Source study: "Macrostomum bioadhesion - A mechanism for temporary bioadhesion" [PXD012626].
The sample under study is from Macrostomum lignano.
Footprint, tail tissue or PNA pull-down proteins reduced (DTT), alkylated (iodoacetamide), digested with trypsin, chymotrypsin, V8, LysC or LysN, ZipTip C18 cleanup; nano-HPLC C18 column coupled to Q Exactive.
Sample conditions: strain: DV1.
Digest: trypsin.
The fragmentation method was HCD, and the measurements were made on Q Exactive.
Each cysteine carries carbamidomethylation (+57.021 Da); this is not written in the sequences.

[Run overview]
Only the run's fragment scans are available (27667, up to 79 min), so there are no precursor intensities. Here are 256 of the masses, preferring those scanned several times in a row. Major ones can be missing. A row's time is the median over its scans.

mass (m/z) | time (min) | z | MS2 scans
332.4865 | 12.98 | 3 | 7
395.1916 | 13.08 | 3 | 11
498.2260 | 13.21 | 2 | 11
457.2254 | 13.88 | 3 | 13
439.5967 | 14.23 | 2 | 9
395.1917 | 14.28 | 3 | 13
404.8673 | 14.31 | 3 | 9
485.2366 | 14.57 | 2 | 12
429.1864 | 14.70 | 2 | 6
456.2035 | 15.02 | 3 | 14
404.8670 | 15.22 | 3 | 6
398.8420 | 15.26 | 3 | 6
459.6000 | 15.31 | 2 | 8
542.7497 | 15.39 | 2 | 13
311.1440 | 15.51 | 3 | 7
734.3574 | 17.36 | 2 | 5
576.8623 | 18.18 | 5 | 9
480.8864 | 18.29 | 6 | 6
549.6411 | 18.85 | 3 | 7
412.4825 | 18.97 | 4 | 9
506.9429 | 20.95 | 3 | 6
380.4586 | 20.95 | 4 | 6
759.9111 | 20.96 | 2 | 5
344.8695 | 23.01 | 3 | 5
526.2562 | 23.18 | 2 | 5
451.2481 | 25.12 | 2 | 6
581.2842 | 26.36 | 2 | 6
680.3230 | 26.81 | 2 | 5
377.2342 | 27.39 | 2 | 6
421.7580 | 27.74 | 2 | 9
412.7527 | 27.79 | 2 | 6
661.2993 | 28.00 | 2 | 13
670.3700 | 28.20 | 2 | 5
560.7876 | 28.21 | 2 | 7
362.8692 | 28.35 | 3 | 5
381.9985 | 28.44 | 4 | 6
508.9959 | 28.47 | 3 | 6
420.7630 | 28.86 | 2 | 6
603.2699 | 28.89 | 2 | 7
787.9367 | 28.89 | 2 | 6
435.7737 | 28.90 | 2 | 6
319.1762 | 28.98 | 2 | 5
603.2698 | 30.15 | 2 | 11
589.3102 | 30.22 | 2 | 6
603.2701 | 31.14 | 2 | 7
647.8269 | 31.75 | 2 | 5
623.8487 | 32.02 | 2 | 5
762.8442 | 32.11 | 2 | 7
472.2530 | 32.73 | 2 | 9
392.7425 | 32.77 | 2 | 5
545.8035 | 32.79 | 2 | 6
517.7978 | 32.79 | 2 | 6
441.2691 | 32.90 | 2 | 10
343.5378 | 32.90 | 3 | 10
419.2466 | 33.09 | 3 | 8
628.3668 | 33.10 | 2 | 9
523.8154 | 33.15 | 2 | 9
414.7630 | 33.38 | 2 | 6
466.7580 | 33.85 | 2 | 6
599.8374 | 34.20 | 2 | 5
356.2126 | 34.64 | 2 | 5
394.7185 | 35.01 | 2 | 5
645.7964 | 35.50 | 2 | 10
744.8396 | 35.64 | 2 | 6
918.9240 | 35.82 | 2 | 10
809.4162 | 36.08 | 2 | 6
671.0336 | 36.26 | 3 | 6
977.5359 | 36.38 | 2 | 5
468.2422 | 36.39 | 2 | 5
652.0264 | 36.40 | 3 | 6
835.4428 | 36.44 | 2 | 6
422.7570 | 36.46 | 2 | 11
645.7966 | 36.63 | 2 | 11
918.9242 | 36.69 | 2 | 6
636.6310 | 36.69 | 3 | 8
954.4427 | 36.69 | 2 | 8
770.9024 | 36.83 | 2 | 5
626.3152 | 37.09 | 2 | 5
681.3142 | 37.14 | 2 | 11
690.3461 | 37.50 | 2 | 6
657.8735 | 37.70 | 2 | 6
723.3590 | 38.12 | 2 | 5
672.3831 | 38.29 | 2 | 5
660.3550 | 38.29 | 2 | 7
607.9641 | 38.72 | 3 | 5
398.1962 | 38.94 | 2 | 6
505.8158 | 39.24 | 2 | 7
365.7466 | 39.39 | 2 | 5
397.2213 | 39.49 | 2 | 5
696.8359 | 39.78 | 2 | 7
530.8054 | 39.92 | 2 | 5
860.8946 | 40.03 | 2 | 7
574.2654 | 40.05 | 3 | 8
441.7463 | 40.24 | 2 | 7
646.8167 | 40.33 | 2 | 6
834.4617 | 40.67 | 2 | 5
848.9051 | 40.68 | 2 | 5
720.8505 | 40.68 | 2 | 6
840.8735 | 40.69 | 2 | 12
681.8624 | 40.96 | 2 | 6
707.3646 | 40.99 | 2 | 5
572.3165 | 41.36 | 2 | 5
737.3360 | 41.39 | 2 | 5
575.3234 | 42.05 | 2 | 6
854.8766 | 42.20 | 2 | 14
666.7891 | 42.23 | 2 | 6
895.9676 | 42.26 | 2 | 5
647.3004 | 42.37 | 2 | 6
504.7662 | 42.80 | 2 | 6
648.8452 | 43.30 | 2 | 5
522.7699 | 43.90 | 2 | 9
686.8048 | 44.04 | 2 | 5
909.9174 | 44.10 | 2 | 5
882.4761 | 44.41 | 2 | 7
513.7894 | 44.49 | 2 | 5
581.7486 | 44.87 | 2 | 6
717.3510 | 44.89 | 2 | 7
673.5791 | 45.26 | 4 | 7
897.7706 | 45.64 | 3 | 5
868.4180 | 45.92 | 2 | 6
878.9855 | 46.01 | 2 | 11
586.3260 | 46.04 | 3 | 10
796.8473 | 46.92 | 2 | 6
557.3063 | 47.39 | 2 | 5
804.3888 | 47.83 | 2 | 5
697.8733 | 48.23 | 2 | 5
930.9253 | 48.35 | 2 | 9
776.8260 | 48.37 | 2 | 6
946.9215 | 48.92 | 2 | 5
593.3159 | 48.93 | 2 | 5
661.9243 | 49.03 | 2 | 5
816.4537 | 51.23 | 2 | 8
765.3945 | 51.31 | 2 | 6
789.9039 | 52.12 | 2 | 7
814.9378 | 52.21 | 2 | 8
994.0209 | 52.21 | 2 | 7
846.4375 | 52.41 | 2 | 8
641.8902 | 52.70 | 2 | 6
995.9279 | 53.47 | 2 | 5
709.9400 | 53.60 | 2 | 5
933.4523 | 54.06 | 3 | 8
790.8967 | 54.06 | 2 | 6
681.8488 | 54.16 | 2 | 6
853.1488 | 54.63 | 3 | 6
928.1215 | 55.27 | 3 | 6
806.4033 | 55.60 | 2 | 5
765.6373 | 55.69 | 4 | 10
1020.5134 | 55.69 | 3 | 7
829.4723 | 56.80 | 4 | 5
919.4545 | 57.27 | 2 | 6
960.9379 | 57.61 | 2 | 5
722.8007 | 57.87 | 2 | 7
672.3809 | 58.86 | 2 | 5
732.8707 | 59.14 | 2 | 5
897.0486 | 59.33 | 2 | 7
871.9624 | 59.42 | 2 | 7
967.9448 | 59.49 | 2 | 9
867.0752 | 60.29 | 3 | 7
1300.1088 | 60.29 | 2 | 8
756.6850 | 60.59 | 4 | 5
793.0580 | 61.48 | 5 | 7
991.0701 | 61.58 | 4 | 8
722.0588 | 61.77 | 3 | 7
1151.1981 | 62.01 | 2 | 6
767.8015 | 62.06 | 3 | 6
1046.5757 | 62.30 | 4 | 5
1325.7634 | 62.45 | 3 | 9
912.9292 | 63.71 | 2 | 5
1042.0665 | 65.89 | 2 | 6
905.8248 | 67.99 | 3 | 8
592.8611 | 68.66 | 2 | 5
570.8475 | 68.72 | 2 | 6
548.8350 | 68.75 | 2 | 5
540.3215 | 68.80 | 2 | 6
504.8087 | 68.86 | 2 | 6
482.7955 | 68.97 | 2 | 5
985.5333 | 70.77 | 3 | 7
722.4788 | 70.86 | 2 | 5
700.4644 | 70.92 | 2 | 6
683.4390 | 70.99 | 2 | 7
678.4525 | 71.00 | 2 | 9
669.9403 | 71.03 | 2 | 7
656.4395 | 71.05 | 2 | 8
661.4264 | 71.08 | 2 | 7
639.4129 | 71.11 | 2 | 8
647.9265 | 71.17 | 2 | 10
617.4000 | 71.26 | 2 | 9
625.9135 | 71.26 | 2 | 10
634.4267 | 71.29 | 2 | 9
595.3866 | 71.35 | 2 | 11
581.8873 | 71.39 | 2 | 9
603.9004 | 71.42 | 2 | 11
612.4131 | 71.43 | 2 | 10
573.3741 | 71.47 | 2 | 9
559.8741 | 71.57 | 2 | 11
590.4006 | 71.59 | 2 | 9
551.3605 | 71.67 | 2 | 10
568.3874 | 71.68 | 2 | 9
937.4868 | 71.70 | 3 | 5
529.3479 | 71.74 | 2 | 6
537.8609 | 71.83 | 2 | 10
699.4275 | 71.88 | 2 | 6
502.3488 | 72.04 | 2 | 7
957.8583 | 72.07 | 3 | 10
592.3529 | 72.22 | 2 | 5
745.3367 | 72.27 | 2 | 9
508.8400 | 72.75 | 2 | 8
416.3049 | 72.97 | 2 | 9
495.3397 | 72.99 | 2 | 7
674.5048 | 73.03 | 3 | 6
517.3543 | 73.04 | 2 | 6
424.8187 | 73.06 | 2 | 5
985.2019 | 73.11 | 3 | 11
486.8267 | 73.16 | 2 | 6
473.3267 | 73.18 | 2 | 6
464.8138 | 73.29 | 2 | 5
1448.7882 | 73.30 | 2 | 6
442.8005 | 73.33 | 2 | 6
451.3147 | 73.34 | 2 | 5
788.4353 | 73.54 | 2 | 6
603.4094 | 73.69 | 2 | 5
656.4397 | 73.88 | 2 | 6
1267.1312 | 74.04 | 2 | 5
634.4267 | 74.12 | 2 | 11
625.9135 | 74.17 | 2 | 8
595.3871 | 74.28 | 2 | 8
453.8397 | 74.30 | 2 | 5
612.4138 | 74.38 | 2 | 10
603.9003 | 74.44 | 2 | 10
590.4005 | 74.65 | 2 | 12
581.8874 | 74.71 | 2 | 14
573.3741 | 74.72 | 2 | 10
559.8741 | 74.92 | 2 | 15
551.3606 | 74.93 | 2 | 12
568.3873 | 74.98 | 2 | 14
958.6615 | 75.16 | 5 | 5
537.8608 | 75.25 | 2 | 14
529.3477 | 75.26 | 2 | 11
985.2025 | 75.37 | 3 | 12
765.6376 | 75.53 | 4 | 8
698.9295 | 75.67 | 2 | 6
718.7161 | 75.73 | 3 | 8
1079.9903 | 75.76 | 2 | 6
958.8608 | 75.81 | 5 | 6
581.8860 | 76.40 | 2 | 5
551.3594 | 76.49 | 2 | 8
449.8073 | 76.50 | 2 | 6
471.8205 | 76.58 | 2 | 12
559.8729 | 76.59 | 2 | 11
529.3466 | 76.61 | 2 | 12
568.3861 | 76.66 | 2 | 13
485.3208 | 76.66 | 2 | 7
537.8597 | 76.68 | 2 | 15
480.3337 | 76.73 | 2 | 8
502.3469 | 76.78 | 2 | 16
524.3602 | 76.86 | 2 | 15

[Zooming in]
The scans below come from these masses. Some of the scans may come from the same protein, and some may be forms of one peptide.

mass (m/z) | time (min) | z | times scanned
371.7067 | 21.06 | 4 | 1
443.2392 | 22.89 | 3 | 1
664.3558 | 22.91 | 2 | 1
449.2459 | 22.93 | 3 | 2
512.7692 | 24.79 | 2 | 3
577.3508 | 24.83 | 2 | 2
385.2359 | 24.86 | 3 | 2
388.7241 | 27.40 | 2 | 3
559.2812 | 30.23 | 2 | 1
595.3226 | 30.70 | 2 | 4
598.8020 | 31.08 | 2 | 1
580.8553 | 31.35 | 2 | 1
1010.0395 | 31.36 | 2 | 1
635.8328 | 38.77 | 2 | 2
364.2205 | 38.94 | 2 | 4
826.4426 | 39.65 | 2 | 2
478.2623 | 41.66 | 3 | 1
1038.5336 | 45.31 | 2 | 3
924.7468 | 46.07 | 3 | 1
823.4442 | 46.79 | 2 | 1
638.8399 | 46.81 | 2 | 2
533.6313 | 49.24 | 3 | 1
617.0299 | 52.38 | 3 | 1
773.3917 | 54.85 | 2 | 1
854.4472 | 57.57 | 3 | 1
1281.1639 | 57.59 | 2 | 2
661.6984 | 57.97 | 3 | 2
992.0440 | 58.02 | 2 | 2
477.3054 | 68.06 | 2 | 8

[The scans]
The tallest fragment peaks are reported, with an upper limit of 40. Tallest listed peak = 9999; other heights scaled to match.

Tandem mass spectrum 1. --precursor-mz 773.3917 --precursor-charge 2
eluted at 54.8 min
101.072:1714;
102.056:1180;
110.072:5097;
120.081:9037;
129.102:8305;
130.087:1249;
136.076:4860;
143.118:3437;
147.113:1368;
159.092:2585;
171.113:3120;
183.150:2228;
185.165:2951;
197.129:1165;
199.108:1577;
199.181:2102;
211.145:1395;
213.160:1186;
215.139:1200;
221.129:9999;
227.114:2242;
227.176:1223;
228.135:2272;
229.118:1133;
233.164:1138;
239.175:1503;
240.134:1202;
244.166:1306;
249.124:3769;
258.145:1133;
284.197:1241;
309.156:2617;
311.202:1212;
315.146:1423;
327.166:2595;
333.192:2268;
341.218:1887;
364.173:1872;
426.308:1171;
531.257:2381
Interpretation: GLLGLIDEGETDWK
Probability correct: 65%
Not ruled out: anything else [35%]
From: Inorganic pyrophosphatase (A0A1I8G0H3), if the peptide is right
Explained peaks:
m/z 129.102: y1-18
m/z 143.118: a2
m/z 171.113: b2
m/z 159.092: imm(W)
m/z 531.257: y4-18
m/z 333.192: y2
m/z 341.218: b4
m/z 147.113: y1
m/z 130.087: y1-17
m/z 284.197: b3
m/z 102.056: imm(E)

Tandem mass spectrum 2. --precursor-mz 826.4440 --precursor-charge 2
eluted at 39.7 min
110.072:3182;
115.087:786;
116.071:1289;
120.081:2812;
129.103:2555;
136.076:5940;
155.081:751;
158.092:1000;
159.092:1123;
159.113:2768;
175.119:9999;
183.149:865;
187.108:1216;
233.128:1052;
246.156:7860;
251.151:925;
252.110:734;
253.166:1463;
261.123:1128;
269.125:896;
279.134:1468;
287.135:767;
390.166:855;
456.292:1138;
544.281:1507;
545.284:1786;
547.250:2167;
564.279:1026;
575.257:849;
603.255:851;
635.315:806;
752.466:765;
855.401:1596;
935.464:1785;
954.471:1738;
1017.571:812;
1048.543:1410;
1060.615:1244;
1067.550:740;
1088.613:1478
Interpretation: SVIREIVGYAPYER
Probability correct: 99%
From: 60S ribosomal protein L36 (BOX15_Mlig001005g1, A0A267FG18)
Explained peaks:
m/z 175.119: y1
m/z 136.076: imm(Y)
m/z 159.113: a2
m/z 547.250: y4-17
m/z 954.471: y8
m/z 855.401: y7
m/z 1088.613: b10
m/z 1060.615: a10
m/z 187.108: b2
m/z 456.292: b4
m/z 261.123: internal-PY
m/z 233.128: internal-PY-28
m/z 564.279: y4
m/z 158.092: y1-17
m/z 390.166: internal-PYE
m/z 1017.571: b9
m/z 635.315: y5
m/z 287.135: y2-17
m/z 1067.550: y9

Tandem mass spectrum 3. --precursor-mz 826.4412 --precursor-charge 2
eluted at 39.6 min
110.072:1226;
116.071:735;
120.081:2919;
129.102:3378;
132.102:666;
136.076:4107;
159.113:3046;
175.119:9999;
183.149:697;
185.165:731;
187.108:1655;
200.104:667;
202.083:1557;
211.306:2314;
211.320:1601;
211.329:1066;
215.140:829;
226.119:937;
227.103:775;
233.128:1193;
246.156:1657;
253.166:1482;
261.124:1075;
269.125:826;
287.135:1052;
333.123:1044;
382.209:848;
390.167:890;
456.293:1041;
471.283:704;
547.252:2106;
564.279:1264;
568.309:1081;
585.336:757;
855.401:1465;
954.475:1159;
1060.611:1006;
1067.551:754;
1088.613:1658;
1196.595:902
The same precursor as scan 2 and at about the same time. Recurring here: that scan's b2, b4, b10, y1, y4, y7, y8 and y9.
Interpretation: SVIREIVGYAPYER
Probability correct: 99%
From: 60S ribosomal protein L36 (BOX15_Mlig001005g1, A0A267FG18)
Explained peaks:
m/z 175.119: y1
m/z 136.076: imm(Y)
m/z 159.113: a2
m/z 547.252: y4-17
m/z 1088.613: b10
m/z 187.108: b2
m/z 855.401: y7
m/z 564.279: y4
m/z 233.128: internal-PY-28
m/z 954.475: y8
m/z 568.309: b5-17
m/z 261.124: internal-PY
m/z 287.135: y2-17
m/z 456.293: b4
m/z 1060.611: a10
m/z 1196.595: y10
m/z 390.167: internal-PYE
m/z 585.336: b5
m/z 1067.551: y9

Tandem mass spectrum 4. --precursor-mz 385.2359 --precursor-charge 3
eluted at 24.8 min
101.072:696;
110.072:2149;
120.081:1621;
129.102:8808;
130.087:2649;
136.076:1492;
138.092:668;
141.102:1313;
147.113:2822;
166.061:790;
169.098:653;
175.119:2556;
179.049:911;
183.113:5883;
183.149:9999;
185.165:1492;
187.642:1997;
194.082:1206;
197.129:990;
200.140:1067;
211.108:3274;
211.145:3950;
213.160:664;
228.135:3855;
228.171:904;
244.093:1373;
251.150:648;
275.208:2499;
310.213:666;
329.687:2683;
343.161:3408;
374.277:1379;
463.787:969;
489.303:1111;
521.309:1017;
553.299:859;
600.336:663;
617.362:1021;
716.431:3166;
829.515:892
Interpretation: LNPIVQDVKK
Probability correct: 99%
From: Inorganic pyrophosphatase (A0A1I8G0H3)
Explained peaks:
m/z 129.102: y1-18
m/z 228.135: b2
m/z 343.161: internal-VQD
m/z 211.108: b2-17
m/z 716.431: y6
m/z 147.113: y1
m/z 130.087: y1-17
m/z 275.208: y2
m/z 187.642: y3^2
m/z 374.277: y3
m/z 489.303: y4
m/z 200.140: a2
m/z 617.362: y5
m/z 463.787: y8^2
m/z 829.515: y7
m/z 553.299: internal-PIVQD
m/z 101.072: imm(Q)
m/z 310.213: internal-PIV
m/z 600.336: y5-17

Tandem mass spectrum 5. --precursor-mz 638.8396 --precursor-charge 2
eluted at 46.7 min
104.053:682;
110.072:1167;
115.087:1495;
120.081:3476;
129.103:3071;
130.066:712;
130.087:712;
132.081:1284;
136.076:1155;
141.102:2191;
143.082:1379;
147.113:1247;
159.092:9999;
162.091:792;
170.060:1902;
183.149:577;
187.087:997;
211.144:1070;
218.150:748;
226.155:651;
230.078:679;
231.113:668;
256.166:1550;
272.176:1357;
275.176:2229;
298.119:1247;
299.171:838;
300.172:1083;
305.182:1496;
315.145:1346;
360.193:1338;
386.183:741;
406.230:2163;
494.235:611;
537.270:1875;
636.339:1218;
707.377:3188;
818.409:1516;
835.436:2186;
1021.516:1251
Interpretation: AALWQAVMTSAK
Probability correct: 99%
From: Pyrroline-5-carboxylate reductase (A0A1I8IG93)
Explained peaks:
m/z 159.092: imm(W)
m/z 707.377: y7
m/z 129.103: y1-18
m/z 835.436: y8
m/z 406.230: y4
m/z 537.270: y5
m/z 256.166: b3
m/z 818.409: y8-17
m/z 305.182: y3
m/z 115.087: a2
m/z 143.082: b2
m/z 272.176: internal-LW-28
m/z 315.145: internal-WQ
m/z 1021.516: y9
m/z 147.113: y1
m/z 636.339: y6
m/z 300.172: internal-LW
m/z 299.171: internal-QAV
m/z 218.150: y2
m/z 386.183: internal-WQA
m/z 130.087: y1-17
m/z 104.053: imm(M)

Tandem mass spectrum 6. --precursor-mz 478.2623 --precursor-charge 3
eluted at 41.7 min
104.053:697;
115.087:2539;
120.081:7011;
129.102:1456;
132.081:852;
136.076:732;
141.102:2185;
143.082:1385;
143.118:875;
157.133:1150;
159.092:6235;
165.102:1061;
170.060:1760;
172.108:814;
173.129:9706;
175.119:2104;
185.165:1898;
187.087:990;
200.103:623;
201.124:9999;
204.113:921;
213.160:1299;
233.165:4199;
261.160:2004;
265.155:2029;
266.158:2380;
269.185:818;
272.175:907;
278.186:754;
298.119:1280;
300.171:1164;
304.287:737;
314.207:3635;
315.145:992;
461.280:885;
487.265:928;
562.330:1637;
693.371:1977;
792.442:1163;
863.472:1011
Compared with scan 5, the neutral mass is about 156.10 Da heavier. Recurring here: scan 5's b2. Shifted by that mass: that scan's y3 to 461.280 (y4 here), y4 to 562.330 (y5 here), y5 to 693.371 (y6 here), y6 to 792.442 (y7 here), y7 to 863.472 (y8 here).
Interpretation: AALWQAVMTSAKR
Probability correct: 99%
From: Pyrroline-5-carboxylate reductase (A0A1I8IG93)
Explained peaks:
m/z 159.092: imm(W)
m/z 115.087: a2
m/z 175.119: y1
m/z 693.371: y6
m/z 562.330: y5
m/z 143.082: b2
m/z 792.442: y7
m/z 863.472: y8
m/z 487.265: y9-18^2
m/z 461.280: y4
m/z 104.053: imm(M)

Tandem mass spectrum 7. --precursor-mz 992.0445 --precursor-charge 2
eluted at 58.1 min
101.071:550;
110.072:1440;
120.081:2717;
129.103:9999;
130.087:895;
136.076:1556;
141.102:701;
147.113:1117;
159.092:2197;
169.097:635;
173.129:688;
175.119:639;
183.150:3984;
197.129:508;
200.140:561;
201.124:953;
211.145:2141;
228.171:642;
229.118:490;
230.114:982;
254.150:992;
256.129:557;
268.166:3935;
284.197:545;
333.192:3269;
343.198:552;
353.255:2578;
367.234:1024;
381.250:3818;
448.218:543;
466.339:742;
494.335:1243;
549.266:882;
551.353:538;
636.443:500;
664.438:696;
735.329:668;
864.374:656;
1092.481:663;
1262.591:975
Interpretation: VKPLGLLGLIDEGETDWK
Probability correct: 99%
From: Inorganic pyrophosphatase (A0A1I8G0H3)
Explained peaks:
m/z 129.103: y1-18
m/z 268.166: internal-PLG
m/z 381.250: internal-PLGL
m/z 333.192: y2
m/z 159.092: imm(W)
m/z 211.145: b2-17
m/z 494.335: b10-17^2
m/z 147.113: y1
m/z 1262.591: y11
m/z 130.087: y1-17
m/z 549.266: y4
m/z 735.329: y6
m/z 1092.481: y9
m/z 864.374: y7
m/z 228.171: b2
m/z 284.197: internal-LGL
m/z 448.218: y3
m/z 551.353: b11-18^2

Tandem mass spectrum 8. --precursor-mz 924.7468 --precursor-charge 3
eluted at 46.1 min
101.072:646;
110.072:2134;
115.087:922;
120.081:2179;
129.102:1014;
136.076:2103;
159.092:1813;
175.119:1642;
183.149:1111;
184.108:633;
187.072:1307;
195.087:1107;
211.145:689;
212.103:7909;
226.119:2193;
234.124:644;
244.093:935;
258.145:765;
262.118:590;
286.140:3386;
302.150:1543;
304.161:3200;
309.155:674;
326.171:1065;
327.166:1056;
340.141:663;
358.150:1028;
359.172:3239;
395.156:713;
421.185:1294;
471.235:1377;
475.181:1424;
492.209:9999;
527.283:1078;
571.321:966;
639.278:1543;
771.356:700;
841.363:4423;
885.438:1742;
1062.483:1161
Interpretation: HGYIWNYGALPQTWEDPGHMDER
Probability correct: 90%
From: Inorganic pyrophosphatase (A0A1I8G0H3)
Explained peaks:
m/z 841.363: y7
m/z 304.161: y2
m/z 110.072: imm(H)
m/z 136.076: imm(Y)
m/z 159.092: imm(W)
m/z 175.119: y1
m/z 471.235: b4
m/z 421.185: y7^2
m/z 1062.483: b9
m/z 195.087: b2
m/z 327.166: internal-PQT
m/z 358.150: b3
m/z 771.356: b6
m/z 309.155: internal-PQT-18
m/z 340.141: b3-18
m/z 101.072: imm(Q)

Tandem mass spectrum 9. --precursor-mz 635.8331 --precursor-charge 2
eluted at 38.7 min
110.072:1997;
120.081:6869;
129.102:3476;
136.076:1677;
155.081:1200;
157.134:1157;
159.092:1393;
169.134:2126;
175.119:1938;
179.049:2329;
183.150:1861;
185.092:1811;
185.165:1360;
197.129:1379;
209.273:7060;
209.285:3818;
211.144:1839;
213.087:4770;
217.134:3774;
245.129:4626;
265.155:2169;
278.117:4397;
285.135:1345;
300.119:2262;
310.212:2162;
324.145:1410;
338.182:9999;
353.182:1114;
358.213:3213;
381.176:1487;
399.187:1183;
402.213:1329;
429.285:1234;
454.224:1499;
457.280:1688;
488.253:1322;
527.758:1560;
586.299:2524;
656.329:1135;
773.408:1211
Interpretation: VPDSVGKWHFV
Probability correct: 90%
From: Inorganic pyrophosphatase (A0A1I8G0H3)
Explained peaks:
m/z 120.081: imm(F)
m/z 586.299: y10^2
m/z 300.119: internal-PDS
m/z 265.155: y2
m/z 169.134: a2
m/z 110.072: imm(H)
m/z 381.176: b4-18
m/z 159.092: imm(W)
m/z 197.129: b2
m/z 402.213: y3
m/z 773.408: y6
m/z 399.187: b4

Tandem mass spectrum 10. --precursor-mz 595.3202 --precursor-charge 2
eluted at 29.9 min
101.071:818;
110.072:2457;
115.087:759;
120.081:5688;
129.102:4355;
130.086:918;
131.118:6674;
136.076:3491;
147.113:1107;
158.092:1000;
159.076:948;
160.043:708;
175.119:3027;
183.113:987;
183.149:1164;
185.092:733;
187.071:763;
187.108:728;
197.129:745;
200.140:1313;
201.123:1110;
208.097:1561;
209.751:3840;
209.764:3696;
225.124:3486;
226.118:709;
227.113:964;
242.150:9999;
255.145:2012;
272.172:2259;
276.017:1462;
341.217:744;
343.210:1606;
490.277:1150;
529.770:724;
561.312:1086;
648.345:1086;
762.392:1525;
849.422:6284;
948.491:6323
Interpretation: LQVSNSAFAPR
Probability correct: 99%
From: HP domain-containing protein (BOX15_Mlig008406g2, A0A267GVJ4)
Explained peaks:
m/z 242.150: b2
m/z 948.491: y9
m/z 849.422: y8
m/z 120.081: imm(F)
m/z 225.124: b2-17
m/z 175.119: y1
m/z 272.172: y2
m/z 255.145: y2-17
m/z 343.210: y3
m/z 762.392: y7
m/z 490.277: y4
m/z 648.345: y6
m/z 561.312: y5
m/z 158.092: y1-17
m/z 159.076: internal-SA
m/z 101.071: imm(Q)
m/z 341.217: b3
m/z 187.108: internal-VS
m/z 529.770: y10-18^2

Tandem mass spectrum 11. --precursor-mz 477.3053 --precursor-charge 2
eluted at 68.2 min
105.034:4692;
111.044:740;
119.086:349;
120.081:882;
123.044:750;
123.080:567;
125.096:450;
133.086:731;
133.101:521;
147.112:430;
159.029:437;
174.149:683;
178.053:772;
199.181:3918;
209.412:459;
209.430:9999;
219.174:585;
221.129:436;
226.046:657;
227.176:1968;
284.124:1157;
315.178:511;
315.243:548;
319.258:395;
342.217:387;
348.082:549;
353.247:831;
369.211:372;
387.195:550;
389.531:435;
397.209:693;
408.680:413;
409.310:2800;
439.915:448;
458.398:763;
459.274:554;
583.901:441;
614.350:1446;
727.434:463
Interpretation: no reliable match

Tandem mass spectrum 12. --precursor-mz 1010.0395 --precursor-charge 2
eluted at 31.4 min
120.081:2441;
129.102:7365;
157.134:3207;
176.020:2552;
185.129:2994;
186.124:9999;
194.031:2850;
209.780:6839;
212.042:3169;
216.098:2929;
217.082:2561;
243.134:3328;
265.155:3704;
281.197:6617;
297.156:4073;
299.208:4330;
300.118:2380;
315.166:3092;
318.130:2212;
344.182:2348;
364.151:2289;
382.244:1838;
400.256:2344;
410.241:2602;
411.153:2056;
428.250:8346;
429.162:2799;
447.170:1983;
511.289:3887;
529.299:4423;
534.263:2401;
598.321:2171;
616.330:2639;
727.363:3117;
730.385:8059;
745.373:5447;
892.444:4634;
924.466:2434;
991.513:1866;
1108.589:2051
Interpretation: AITNVNGGAIALGHPVGASGSR
Probability correct: 90%
From: 3-ketoacyl-CoA thiolase, mitochondrial (A0A1I8GAA2)
Explained peaks:
m/z 730.385: y8
m/z 157.134: a2
m/z 185.129: b2
m/z 924.466: y10
m/z 534.263: y6
m/z 1108.589: y12

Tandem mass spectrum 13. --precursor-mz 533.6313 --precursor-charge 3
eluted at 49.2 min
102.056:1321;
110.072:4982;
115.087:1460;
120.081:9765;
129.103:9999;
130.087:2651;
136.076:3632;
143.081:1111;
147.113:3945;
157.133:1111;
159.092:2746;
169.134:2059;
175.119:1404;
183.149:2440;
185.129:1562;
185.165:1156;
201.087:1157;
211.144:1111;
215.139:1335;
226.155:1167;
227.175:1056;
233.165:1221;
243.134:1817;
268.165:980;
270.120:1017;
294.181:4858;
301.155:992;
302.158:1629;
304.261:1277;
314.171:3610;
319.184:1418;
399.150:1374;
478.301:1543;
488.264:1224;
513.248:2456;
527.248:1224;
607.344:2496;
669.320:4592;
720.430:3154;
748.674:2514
Interpretation: AAKPEDGPLIEALFK
Probability correct: 99%
From: Pyrroline-5-carboxylate reductase (A0A1I8IG93)
Explained peaks:
m/z 129.103: y1-18
m/z 120.081: imm(F)
m/z 294.181: y2
m/z 669.320: b7
m/z 147.113: y1
m/z 314.171: internal-IEA
m/z 720.430: y6
m/z 130.087: y1-17
m/z 607.344: y5
m/z 478.301: y4
m/z 115.087: a2
m/z 399.150: internal-PEDG
m/z 102.056: imm(E)
m/z 488.264: b10-17^2
m/z 143.081: b2
m/z 268.165: internal-GPL

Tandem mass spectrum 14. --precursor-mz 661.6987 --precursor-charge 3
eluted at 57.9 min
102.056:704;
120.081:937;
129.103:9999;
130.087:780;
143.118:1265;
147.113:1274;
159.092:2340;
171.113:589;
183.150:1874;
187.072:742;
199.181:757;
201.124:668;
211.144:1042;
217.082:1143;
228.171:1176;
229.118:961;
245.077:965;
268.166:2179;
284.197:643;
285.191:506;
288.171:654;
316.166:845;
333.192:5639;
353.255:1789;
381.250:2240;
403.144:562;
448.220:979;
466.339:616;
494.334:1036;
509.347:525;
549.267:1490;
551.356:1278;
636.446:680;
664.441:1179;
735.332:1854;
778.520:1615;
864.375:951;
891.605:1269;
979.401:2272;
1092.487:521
The same neutral mass as scan 7, at another charge and at about the same time. Shared peaks include scan 7's b2, y1, y2, y3, y4, y6, y7 and y9.
Interpretation: VKPLGLLGLIDEGETDWK
Probability correct: 99%
From: Inorganic pyrophosphatase (A0A1I8G0H3)
Explained peaks:
m/z 129.103: y1-18
m/z 333.192: y2
m/z 159.092: imm(W)
m/z 979.401: y8
m/z 381.250: b8-17^2
m/z 268.166: internal-PLG
m/z 735.332: y6
m/z 778.520: b8
m/z 549.267: y4
m/z 551.356: b11-18^2
m/z 147.113: y1
m/z 891.605: b9
m/z 143.118: internal-LG-28
m/z 228.171: b2
m/z 217.082: internal-TD
m/z 211.144: b2-17
m/z 494.334: b10-17^2
m/z 448.220: y3
m/z 245.077: internal-DE
m/z 229.118: internal-ID
m/z 864.375: y7
m/z 316.166: y2-17
m/z 130.087: y1-17
m/z 187.072: internal-EG
m/z 102.056: imm(E)
m/z 201.124: internal-ID-28
m/z 284.197: internal-LGL
m/z 171.113: internal-LG
m/z 403.144: internal-GETD
m/z 1092.487: y9

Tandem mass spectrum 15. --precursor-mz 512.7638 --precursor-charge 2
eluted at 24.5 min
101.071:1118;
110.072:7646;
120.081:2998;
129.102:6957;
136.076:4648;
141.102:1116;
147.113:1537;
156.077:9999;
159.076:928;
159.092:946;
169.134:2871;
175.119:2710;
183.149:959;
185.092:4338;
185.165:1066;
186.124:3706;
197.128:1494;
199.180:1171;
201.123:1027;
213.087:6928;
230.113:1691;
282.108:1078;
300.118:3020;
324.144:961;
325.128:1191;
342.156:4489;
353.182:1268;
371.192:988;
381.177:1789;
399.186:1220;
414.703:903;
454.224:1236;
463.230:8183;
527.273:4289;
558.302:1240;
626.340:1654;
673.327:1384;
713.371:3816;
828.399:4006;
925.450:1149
Against scan 9, this peptide measures about 246.14 Da lighter. Shared peaks include scan 9's b2 and b4. Moved by the same mass, divided by the ion's charge: scan 9's y3 to 156.077 (y1 here), y6 to 527.273 (y4 here), y10^2 to 463.230 (y8^2 here).
Interpretation: VPDSVGKWH
Probability correct: 99%
From: Inorganic pyrophosphatase (A0A1I8G0H3)
Explained peaks:
m/z 156.077: y1
m/z 463.230: y8^2
m/z 110.072: imm(H)
m/z 213.087: internal-PD
m/z 342.156: y2
m/z 185.092: internal-PD-28
m/z 527.273: y4
m/z 828.399: y7
m/z 713.371: y6
m/z 186.124: internal-GK
m/z 300.118: internal-PDS
m/z 169.134: a2
m/z 381.177: b4-18
m/z 626.340: y5
m/z 197.128: b2
m/z 454.224: y8-18^2
m/z 399.186: b4
m/z 925.450: y8
m/z 282.108: internal-PDS-18
m/z 371.192: a4
m/z 324.144: y2-18
m/z 159.092: imm(W)
m/z 414.703: y7^2

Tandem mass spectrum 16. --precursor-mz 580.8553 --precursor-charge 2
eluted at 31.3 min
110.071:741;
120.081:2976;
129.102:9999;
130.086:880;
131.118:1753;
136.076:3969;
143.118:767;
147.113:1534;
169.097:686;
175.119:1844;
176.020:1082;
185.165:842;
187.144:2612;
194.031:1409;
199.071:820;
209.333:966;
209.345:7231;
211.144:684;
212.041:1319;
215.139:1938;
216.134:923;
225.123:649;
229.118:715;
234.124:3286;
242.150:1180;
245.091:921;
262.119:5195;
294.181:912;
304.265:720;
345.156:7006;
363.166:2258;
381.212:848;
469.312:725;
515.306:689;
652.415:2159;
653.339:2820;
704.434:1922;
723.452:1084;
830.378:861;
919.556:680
Interpretation: LQSKPLISFK
Probability correct: 90%
From: Ig-like domain-containing protein (A0A1I8JH64)
Explained peaks:
m/z 129.102: y1-18
m/z 120.081: imm(F)
m/z 704.434: y6
m/z 147.113: y1
m/z 242.150: b2
m/z 294.181: y2
m/z 130.086: y1-17
m/z 381.212: y3
m/z 515.306: y9-18^2
m/z 919.556: y8
m/z 225.123: b2-17

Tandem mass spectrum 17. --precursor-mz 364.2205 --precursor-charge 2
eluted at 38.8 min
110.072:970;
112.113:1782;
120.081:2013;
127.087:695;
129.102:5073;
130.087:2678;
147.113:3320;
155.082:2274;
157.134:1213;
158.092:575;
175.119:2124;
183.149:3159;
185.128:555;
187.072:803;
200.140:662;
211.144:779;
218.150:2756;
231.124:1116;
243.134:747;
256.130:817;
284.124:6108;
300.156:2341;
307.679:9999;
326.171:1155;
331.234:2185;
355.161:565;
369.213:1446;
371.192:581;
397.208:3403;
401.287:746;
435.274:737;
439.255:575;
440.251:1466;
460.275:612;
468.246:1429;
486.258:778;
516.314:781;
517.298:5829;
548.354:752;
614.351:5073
Interpretation: LPDAAIK
Probability correct: 50%
Not ruled out: IPDAALK [50%]
From: TOG domain-containing protein (BOX15_Mlig013808g1, A0A267H7S0)
Explained peaks for the first candidate:
m/z 307.679: y6^2
m/z 284.124: internal-PDA
m/z 517.298: y5
m/z 129.102: y1-18
m/z 614.351: y6
m/z 397.208: b4
m/z 147.113: y1
m/z 183.149: a2
m/z 130.087: y1-17
m/z 331.234: y3
m/z 440.251: a5
m/z 369.213: a4
m/z 468.246: b5
m/z 157.134: internal-AI-28
m/z 326.171: b3
m/z 187.072: internal-DA
m/z 211.144: b2
m/z 371.192: internal-DAAI
m/z 355.161: internal-PDAA
m/z 185.128: internal-AI

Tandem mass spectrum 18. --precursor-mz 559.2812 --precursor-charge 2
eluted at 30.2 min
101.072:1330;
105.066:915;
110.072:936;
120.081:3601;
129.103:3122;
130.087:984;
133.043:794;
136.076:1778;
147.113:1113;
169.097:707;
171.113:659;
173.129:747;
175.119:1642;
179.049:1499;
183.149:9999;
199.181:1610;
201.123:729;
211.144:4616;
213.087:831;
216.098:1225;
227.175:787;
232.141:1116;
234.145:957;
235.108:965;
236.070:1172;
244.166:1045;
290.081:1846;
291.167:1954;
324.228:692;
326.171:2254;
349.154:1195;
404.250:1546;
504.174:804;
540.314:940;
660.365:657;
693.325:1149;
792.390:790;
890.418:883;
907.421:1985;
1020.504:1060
Interpretation: PLDVCEIGSK
Probability correct: 99%
From: Inorganic pyrophosphatase (A0A1I8G0H3)
Explained peaks:
m/z 183.149: a2
m/z 211.144: b2
m/z 129.103: y1-18
m/z 326.171: b3
m/z 907.421: y8
m/z 291.167: y3
m/z 290.081: internal-CE
m/z 404.250: y4
m/z 693.325: y6
m/z 147.113: y1
m/z 1020.504: y9
m/z 130.087: y1-17
m/z 234.145: y2
m/z 504.174: internal-DVCE
m/z 133.043: imm(C(cam))
m/z 792.390: y7
m/z 171.113: internal-IG

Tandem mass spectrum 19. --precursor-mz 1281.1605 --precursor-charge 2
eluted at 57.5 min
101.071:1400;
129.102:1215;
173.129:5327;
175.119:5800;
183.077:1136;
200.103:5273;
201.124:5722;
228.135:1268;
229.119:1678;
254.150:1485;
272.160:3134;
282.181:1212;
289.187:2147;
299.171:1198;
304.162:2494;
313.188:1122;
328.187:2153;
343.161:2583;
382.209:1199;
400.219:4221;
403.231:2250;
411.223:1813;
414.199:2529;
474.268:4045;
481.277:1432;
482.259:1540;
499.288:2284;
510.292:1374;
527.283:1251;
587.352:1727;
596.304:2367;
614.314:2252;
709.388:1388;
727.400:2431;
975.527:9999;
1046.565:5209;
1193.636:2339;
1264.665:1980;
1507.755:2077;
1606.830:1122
Interpretation: SLAQVDLVEVNEAFAPQYLAVER
Probability correct: 99%
From: 3-ketoacyl-CoA thiolase, mitochondrial (A0A1I8GAA2)
Explained peaks:
m/z 975.527: y8
m/z 175.119: y1
m/z 201.124: b2
m/z 173.129: a2
m/z 200.103: internal-AQ
m/z 1046.565: y9
m/z 400.219: b4
m/z 474.268: y4
m/z 272.160: b3
m/z 343.161: internal-QVD
m/z 414.199: internal-AQVD
m/z 304.162: y2
m/z 727.400: b7
m/z 596.304: b6-18
m/z 1193.636: y10
m/z 499.288: b5
m/z 614.314: b6
m/z 403.231: y3
m/z 328.187: internal-VDL
m/z 1507.755: y13
m/z 1264.665: y11
m/z 587.352: y5
m/z 229.119: internal-DL
m/z 482.259: b5-17
m/z 254.150: b3-18
m/z 481.277: b5-18
m/z 101.071: imm(Q)
m/z 709.388: b7-18
m/z 228.135: internal-QV
m/z 382.209: b4-18
m/z 299.171: internal-AQV
m/z 313.188: internal-LAQ
m/z 1606.830: y14

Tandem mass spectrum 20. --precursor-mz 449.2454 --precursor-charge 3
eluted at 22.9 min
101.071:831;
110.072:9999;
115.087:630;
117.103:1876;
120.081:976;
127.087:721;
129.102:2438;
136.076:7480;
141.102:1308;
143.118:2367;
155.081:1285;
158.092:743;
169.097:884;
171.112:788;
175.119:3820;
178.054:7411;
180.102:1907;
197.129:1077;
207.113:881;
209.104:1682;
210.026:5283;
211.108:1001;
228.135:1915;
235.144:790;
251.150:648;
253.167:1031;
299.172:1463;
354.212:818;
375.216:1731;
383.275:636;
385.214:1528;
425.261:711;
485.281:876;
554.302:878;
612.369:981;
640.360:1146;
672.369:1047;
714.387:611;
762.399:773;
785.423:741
Interpretation: IM[Oxidation]AHLAHELHR isolated at M+2
Probability correct: 30%
Not ruled out: anything else [70%]
From: 3-ketoacyl-CoA thiolase, mitochondrial (A0A1I8GAA2), if the peptide is right
Explained peaks:
m/z 110.072: imm(H)
m/z 175.119: y1
m/z 197.129: b2-64
m/z 554.302: y4
m/z 762.399: y6
m/z 158.092: y1-17
m/z 425.261: y3

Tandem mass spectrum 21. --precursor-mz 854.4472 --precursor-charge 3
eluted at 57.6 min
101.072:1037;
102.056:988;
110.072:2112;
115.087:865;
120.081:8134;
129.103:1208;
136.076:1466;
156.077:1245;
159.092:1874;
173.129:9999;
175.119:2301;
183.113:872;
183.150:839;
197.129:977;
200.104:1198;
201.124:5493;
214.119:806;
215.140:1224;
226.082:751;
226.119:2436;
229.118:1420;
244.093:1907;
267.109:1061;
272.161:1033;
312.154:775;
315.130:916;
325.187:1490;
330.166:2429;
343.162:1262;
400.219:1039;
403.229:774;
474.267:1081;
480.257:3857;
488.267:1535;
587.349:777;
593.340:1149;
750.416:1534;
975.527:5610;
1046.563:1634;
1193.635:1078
The same neutral mass as scan 19, in a different charge state and at about the same time. Recurring here: that scan's b4, y1, y3, y4, y5, y8, y9 and y10.
Interpretation: SLAQVDLVEVNEAFAPQYLAVER
Probability correct: 99%
From: 3-ketoacyl-CoA thiolase, mitochondrial (A0A1I8GAA2)
Explained peaks:
m/z 173.129: a2
m/z 120.081: imm(F)
m/z 975.527: y8
m/z 201.124: b2
m/z 226.119: internal-PQ
m/z 175.119: y1
m/z 244.093: internal-NE
m/z 1046.563: y9
m/z 488.267: y8^2
m/z 750.416: y6
m/z 136.076: imm(Y)
m/z 229.118: internal-DL
m/z 343.162: internal-QVD
m/z 200.104: internal-AQ
m/z 474.267: y4
m/z 1193.635: y10
m/z 400.219: b4
m/z 101.072: imm(Q)
m/z 272.161: b3
m/z 102.056: imm(E)
m/z 315.130: internal-NEA
m/z 183.113: b2-18
m/z 214.119: internal-VN
m/z 587.349: y5
m/z 403.229: y3
m/z 226.082: internal-NE-18

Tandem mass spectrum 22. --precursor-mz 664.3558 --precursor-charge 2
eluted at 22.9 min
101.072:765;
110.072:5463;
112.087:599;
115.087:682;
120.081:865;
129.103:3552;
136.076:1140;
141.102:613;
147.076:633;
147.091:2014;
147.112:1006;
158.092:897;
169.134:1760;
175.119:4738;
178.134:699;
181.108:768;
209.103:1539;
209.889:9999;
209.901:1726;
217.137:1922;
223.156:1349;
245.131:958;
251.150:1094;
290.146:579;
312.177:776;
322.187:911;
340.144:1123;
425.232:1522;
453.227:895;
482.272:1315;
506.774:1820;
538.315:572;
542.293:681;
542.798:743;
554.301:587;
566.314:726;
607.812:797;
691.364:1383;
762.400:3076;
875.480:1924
Interpretation: IMAHLAHELHR
Probability correct: 99%
From: 3-ketoacyl-CoA thiolase, mitochondrial (A0A1I8GAA2)
Explained peaks:
m/z 110.072: imm(H)
m/z 175.119: y1
m/z 762.400: y6
m/z 875.480: y7
m/z 217.137: a2
m/z 506.774: y8^2
m/z 209.103: internal-AH
m/z 425.232: a4
m/z 691.364: y5
m/z 223.156: internal-HL-28
m/z 340.144: internal-MAH
m/z 251.150: internal-HL
m/z 245.131: b2
m/z 322.187: internal-AHL
m/z 158.092: y1-17
m/z 453.227: b4
m/z 607.812: y10^2
m/z 312.177: y2
m/z 181.108: internal-AH-28
m/z 542.798: y9^2 iso1
m/z 566.314: b5
m/z 542.293: y9^2
m/z 112.087: imm(R-17)
m/z 554.301: y4
m/z 538.315: a5

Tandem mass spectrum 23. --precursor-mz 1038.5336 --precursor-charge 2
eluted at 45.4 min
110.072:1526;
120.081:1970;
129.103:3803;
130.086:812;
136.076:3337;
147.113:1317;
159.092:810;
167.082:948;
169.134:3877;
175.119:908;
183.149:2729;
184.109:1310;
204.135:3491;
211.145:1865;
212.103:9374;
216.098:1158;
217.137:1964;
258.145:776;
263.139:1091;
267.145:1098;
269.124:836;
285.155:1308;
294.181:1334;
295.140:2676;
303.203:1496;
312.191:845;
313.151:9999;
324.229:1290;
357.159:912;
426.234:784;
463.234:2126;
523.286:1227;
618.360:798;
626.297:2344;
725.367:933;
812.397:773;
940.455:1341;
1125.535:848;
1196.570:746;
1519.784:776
Interpretation: LMPNTPILANAGASVYCVGK
Probability correct: 99%
From: Pyrroline-5-carboxylate reductase (A0A1I8IG93)
Explained peaks:
m/z 313.151: internal-PNT
m/z 129.103: y1-18
m/z 204.135: y2
m/z 136.076: imm(Y)
m/z 295.140: internal-PNT-18
m/z 626.297: y5
m/z 463.234: y4
m/z 217.137: a2
m/z 303.203: y3
m/z 940.455: y9
m/z 294.181: internal-TPI-18
m/z 147.113: y1
m/z 324.229: internal-PIL
m/z 523.286: internal-PNTPI
m/z 216.098: internal-GAS
m/z 725.367: y6
m/z 1125.535: y11
m/z 312.191: internal-TPI
m/z 130.086: y1-17
m/z 426.234: internal-NTPI
m/z 258.145: internal-ASV
m/z 1519.784: y15
m/z 812.397: y7
m/z 1196.570: y12

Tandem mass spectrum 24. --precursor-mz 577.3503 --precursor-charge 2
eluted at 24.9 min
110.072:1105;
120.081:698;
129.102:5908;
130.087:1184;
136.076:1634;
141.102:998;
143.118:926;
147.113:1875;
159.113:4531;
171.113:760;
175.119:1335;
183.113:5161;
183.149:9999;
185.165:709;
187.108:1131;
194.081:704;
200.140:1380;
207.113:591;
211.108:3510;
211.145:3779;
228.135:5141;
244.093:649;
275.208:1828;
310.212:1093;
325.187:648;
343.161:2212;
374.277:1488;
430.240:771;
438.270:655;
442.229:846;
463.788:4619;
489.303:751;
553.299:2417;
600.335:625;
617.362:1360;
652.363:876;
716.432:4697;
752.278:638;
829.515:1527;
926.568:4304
The same neutral mass as scan 4, at another charge and at about the same time. The peaks in common include scan 4's y1, y2, y3, y4, y5, y6, y7 and y8^2.
Interpretation: LNPIVQDVKK
Probability correct: 99%
From: Inorganic pyrophosphatase (A0A1I8G0H3)
Explained peaks:
m/z 183.149: internal-PI-28
m/z 129.102: y1-18
m/z 228.135: b2
m/z 716.432: y6
m/z 463.788: y8^2
m/z 926.568: y8
m/z 211.145: internal-PI
m/z 211.108: b2-17
m/z 553.299: internal-PIVQD
m/z 343.161: internal-VQD
m/z 147.113: y1
m/z 275.208: y2
m/z 829.515: y7
m/z 374.277: y3
m/z 200.140: a2
m/z 617.362: y5
m/z 130.087: y1-17
m/z 310.212: internal-PIV
m/z 652.363: internal-PIVQDV
m/z 442.229: internal-VQDV
m/z 489.303: y4
m/z 438.270: b4
m/z 244.093: internal-QD
m/z 325.187: b3
m/z 600.335: y5-17

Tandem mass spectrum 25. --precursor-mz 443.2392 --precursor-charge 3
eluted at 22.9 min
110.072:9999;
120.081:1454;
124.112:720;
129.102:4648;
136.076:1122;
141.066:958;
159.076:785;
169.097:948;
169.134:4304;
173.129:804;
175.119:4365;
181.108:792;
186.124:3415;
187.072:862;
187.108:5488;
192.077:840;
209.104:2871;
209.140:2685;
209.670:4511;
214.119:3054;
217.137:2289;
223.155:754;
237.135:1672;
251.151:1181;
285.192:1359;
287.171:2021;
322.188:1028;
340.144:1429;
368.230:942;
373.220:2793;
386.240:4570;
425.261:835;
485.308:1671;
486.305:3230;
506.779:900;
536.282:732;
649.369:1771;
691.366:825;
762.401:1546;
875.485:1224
The same neutral mass as scan 22, at another charge and at about the same time. The peaks in common include scan 22's y1, y5, y6, y7 and y8^2.
Interpretation: IMAHLAHELHR
Probability correct: 99%
From: 3-ketoacyl-CoA thiolase, mitochondrial (A0A1I8GAA2)
Explained peaks:
m/z 110.072: imm(H)
m/z 175.119: y1
m/z 217.137: a2
m/z 762.401: y6
m/z 340.144: internal-MAH
m/z 875.485: y7
m/z 322.188: internal-AHL
m/z 506.779: y8^2
m/z 425.261: y3
m/z 691.366: y5

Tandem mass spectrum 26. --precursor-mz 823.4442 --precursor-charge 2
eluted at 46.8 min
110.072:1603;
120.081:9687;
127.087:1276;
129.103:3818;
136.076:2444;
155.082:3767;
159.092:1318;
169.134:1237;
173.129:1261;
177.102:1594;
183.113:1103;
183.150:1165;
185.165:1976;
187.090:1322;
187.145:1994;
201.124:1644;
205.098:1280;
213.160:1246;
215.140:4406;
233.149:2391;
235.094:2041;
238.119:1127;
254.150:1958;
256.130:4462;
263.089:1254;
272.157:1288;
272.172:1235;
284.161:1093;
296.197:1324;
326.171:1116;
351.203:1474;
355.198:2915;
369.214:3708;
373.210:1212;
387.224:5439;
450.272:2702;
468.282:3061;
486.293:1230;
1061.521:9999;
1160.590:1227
Interpretation: ATVTLVPGFCSLQPR
Probability correct: 80%
Not ruled out: anything else [20%]
From: TOG domain-containing protein (BOX15_Mlig013808g1, A0A267H7S0), if the peptide is right
Explained peaks:
m/z 1061.521: y9
m/z 120.081: imm(F)
m/z 155.082: b2-18
m/z 468.282: b5-18
m/z 355.198: b4-18
m/z 254.150: b3-18
m/z 272.157: b3
m/z 272.172: y2
m/z 486.293: b5
m/z 1160.590: y10
m/z 373.210: b4

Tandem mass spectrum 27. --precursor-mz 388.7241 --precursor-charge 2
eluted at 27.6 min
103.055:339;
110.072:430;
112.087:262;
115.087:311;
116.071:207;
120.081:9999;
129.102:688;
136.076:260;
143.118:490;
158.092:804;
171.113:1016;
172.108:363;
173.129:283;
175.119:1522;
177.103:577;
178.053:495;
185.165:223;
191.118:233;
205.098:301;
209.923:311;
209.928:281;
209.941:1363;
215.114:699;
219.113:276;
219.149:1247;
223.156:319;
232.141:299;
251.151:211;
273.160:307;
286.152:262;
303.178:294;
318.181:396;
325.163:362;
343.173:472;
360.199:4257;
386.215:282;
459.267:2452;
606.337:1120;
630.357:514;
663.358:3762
Interpretation: IGFVGAGR
Probability correct: 99%
From: a variant or close relative of Pyrroline-5-carboxylate reductase (A0A1I8IG93)
Explained peaks:
m/z 120.081: imm(F)
m/z 360.199: y4
m/z 663.358: y7
m/z 459.267: y5
m/z 175.119: y1
m/z 606.337: y6
m/z 171.113: b2
m/z 158.092: y1-17
m/z 215.114: y2-17
m/z 177.103: internal-GF-28
m/z 143.118: a2
m/z 343.173: y4-17
m/z 318.181: b3
m/z 205.098: internal-GF
m/z 232.141: y2
m/z 303.178: y3
m/z 112.087: imm(R-17)
m/z 286.152: y3-17

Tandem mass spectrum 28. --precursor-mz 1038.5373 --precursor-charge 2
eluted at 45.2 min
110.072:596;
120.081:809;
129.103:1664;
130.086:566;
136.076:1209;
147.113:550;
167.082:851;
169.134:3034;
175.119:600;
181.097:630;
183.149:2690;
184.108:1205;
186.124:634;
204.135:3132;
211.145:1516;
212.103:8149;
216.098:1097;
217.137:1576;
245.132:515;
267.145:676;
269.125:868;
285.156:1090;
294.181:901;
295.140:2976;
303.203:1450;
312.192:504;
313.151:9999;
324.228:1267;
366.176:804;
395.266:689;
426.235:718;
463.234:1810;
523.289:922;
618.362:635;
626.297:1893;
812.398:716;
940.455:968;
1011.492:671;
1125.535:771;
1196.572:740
Same precursor as scan 23 and at about the same time. Recurring here: that scan's y2, y3, y4, y5, y7, y9, y11 and y12.
Interpretation: LMPNTPILANAGASVYCVGK
Probability correct: 99%
From: Pyrroline-5-carboxylate reductase (A0A1I8IG93)
Explained peaks:
m/z 313.151: internal-PNT
m/z 204.135: y2
m/z 295.140: internal-PNT-18
m/z 626.297: y5
m/z 463.234: y4
m/z 129.103: y1-18
m/z 217.137: a2
m/z 303.203: y3
m/z 324.228: internal-PIL
m/z 136.076: imm(Y)
m/z 216.098: internal-GAS
m/z 940.455: y9
m/z 523.289: internal-PNTPI
m/z 294.181: internal-TPI-18
m/z 1125.535: y11
m/z 1196.572: y12
m/z 426.235: internal-NTPI
m/z 812.398: y7
m/z 395.266: internal-PILA
m/z 1011.492: y10
m/z 186.124: y2-18
m/z 130.086: y1-17
m/z 147.113: y1
m/z 245.132: b2
m/z 312.192: internal-TPI

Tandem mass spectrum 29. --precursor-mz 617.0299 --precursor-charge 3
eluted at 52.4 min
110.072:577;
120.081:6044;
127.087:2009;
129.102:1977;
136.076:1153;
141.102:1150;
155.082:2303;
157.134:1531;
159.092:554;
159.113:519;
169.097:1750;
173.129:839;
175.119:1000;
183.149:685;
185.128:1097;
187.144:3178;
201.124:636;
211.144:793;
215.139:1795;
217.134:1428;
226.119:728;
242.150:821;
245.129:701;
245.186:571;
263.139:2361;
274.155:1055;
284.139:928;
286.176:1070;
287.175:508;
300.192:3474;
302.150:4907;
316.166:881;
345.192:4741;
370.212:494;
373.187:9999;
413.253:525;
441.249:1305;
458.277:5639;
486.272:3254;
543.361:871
Interpretation: unknown

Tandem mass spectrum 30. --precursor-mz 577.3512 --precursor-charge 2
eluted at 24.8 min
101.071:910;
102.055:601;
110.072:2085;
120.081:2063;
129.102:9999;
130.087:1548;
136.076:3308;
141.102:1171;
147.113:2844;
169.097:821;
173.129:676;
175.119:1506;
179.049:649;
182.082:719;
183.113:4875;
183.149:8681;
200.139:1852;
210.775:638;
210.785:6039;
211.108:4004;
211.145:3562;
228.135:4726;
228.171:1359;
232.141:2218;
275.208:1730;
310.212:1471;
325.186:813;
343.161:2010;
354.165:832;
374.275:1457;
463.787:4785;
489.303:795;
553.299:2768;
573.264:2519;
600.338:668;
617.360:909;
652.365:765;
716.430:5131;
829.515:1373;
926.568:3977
Same precursor as scan 24 and at about the same time. Recurring here: that scan's y2, y3, y4, y5, y6, y7, y8 and y8^2.
Interpretation: LNPIVQDVKK
Probability correct: 99%
From: Inorganic pyrophosphatase (A0A1I8G0H3)
Explained peaks:
m/z 129.102: y1-18
m/z 716.430: y6
m/z 463.787: y8^2
m/z 228.135: b2
m/z 211.108: b2-17
m/z 926.568: y8
m/z 147.113: y1
m/z 553.299: internal-PIVQD
m/z 343.161: internal-VQD
m/z 200.139: a2
m/z 275.208: y2
m/z 130.087: y1-17
m/z 310.212: internal-PIV
m/z 374.275: y3
m/z 829.515: y7
m/z 101.071: imm(Q)
m/z 617.360: y5
m/z 325.186: b3
m/z 489.303: y4
m/z 652.365: internal-PIVQDV
m/z 600.338: y5-17

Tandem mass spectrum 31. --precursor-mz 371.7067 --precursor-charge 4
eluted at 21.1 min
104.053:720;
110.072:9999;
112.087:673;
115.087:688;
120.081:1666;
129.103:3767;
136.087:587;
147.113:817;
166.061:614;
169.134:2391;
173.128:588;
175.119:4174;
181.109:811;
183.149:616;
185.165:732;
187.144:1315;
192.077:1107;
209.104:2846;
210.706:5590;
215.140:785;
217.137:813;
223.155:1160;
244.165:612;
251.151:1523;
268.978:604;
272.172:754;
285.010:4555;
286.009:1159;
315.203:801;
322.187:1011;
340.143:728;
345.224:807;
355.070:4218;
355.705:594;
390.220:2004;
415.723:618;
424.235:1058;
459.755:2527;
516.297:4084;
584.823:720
Interpretation: IMAHLAHELHRR
Probability correct: 90%
From: 3-ketoacyl-CoA thiolase, mitochondrial (A0A1I8GAA2)
Explained peaks:
m/z 110.072: imm(H)
m/z 175.119: y1
m/z 516.297: y8^2
m/z 459.755: y7^2
m/z 390.220: y9^3
m/z 424.235: y6^2
m/z 322.187: internal-AHL
m/z 217.137: a2
m/z 340.143: internal-MAH
m/z 104.053: imm(M)
m/z 584.823: y9^2
m/z 112.087: imm(R-17)
m/z 415.723: y6-17^2
m/z 355.705: y5^2

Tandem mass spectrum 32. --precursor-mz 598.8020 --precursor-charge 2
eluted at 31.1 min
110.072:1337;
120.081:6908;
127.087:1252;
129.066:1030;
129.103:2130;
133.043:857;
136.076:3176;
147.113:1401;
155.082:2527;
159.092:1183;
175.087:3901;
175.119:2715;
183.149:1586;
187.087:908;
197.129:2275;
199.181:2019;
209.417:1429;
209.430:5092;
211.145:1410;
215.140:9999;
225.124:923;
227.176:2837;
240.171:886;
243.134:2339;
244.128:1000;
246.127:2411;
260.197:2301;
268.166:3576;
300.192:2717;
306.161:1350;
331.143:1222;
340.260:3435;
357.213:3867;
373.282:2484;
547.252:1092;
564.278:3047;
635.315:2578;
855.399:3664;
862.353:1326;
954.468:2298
Against scan 3, the neutral mass is about 455.28 Da lighter. Shared peaks include that scan's y1, y4, y7 and y8.
Interpretation: EIVGYAPYER
Probability correct: 99%
From: 60S ribosomal protein L36 (BOX15_Mlig001005g1, A0A267FG18)
Explained peaks:
m/z 215.140: a2
m/z 855.399: y7
m/z 136.076: imm(Y)
m/z 564.278: y4
m/z 175.119: y1
m/z 635.315: y5
m/z 243.134: b2
m/z 954.468: y8
m/z 547.252: y4-17
m/z 225.124: b2-18

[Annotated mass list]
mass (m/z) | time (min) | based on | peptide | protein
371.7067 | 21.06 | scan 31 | IMAHLAHELHRR | 3-ketoacyl-CoA thiolase, mitochondrial (A0A1I8GAA2)
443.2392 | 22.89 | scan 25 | IMAHLAHELHR | 3-ketoacyl-CoA thiolase, mitochondrial (A0A1I8GAA2)
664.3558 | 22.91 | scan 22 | IMAHLAHELHR | 3-ketoacyl-CoA thiolase, mitochondrial (A0A1I8GAA2)
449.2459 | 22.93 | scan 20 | IM[Oxidation]AHLAHELHR isolated at M+2 (only a guess) | 3-ketoacyl-CoA thiolase, mitochondrial (A0A1I8GAA2), if the peptide is right
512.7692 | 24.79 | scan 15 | VPDSVGKWH | Inorganic pyrophosphatase (A0A1I8G0H3)
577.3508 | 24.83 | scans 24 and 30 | LNPIVQDVKK | Inorganic pyrophosphatase (A0A1I8G0H3)
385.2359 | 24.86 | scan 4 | LNPIVQDVKK | Inorganic pyrophosphatase (A0A1I8G0H3)
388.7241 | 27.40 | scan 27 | IGFVGAGR | a variant or close relative of Pyrroline-5-carboxylate reductase (A0A1I8IG93)
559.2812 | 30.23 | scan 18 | PLDVCEIGSK | Inorganic pyrophosphatase (A0A1I8G0H3)
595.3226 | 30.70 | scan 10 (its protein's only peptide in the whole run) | LQVSNSAFAPR | HP domain-containing protein (A0A267GVJ4) (rests on one peptide)
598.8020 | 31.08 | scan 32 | EIVGYAPYER | 60S ribosomal protein L36 (A0A267FG18)
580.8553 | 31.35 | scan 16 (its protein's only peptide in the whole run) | LQSKPLISFK | Ig-like domain-containing protein (A0A1I8JH64) (rests on one peptide)
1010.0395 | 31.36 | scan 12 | AITNVNGGAIALGHPVGASGSR | 3-ketoacyl-CoA thiolase, mitochondrial (A0A1I8GAA2)
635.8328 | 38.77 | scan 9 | VPDSVGKWHFV | Inorganic pyrophosphatase (A0A1I8G0H3)
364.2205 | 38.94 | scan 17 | LPDAAIK (I or L uncertain) | TOG domain-containing protein (A0A267H7S0)
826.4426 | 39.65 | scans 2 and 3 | SVIREIVGYAPYER | 60S ribosomal protein L36 (A0A267FG18)
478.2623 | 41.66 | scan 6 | AALWQAVMTSAKR | Pyrroline-5-carboxylate reductase (A0A1I8IG93)
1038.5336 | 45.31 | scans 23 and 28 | LMPNTPILANAGASVYCVGK | Pyrroline-5-carboxylate reductase (A0A1I8IG93)
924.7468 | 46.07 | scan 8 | HGYIWNYGALPQTWEDPGHMDER | Inorganic pyrophosphatase (A0A1I8G0H3)
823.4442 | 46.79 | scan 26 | ATVTLVPGFCSLQPR (uncertain) | TOG domain-containing protein (A0A267H7S0), if the peptide is right
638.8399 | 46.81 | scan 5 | AALWQAVMTSAK | Pyrroline-5-carboxylate reductase (A0A1I8IG93)
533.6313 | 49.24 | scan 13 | AAKPEDGPLIEALFK | Pyrroline-5-carboxylate reductase (A0A1I8IG93)
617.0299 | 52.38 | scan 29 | no label | -
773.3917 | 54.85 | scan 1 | GLLGLIDEGETDWK (uncertain) | Inorganic pyrophosphatase (A0A1I8G0H3), if the peptide is right
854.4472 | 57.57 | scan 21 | SLAQVDLVEVNEAFAPQYLAVER | 3-ketoacyl-CoA thiolase, mitochondrial (A0A1I8GAA2)
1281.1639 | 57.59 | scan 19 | SLAQVDLVEVNEAFAPQYLAVER | 3-ketoacyl-CoA thiolase, mitochondrial (A0A1I8GAA2)
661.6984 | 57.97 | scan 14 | VKPLGLLGLIDEGETDWK | Inorganic pyrophosphatase (A0A1I8G0H3)
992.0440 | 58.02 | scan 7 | VKPLGLLGLIDEGETDWK | Inorganic pyrophosphatase (A0A1I8G0H3)
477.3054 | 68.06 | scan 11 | no label | -

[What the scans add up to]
- Scans 2, 3 and 32: 2 peptides of 60S ribosomal protein L36 (BOX15_Mlig001005g1, A0A267FG18). These scans cover residues 42-55 of its 105 residues.
- Scans 4, 7, 8, 9, 14, 15, 18, 24 and 30: 6 peptides of Inorganic pyrophosphatase (A0A1I8G0H3). These scans cover residues 163-172, 185-207, 216-225, 235-252 and 378-388 of its 388 residues. Scan 1 may belong here too.
- Scans 5, 6, 13, 23, 27 and 28: 5 peptides of Pyrroline-5-carboxylate reductase (A0A1I8IG93) or of its close relatives.
- Scans 12, 19, 21, 22, 25 and 31: 4 peptides of 3-ketoacyl-CoA thiolase, mitochondrial (A0A1I8GAA2). These scans cover residues 314-336 and 343-376 of its 400 residues. Scan 20 may belong here too.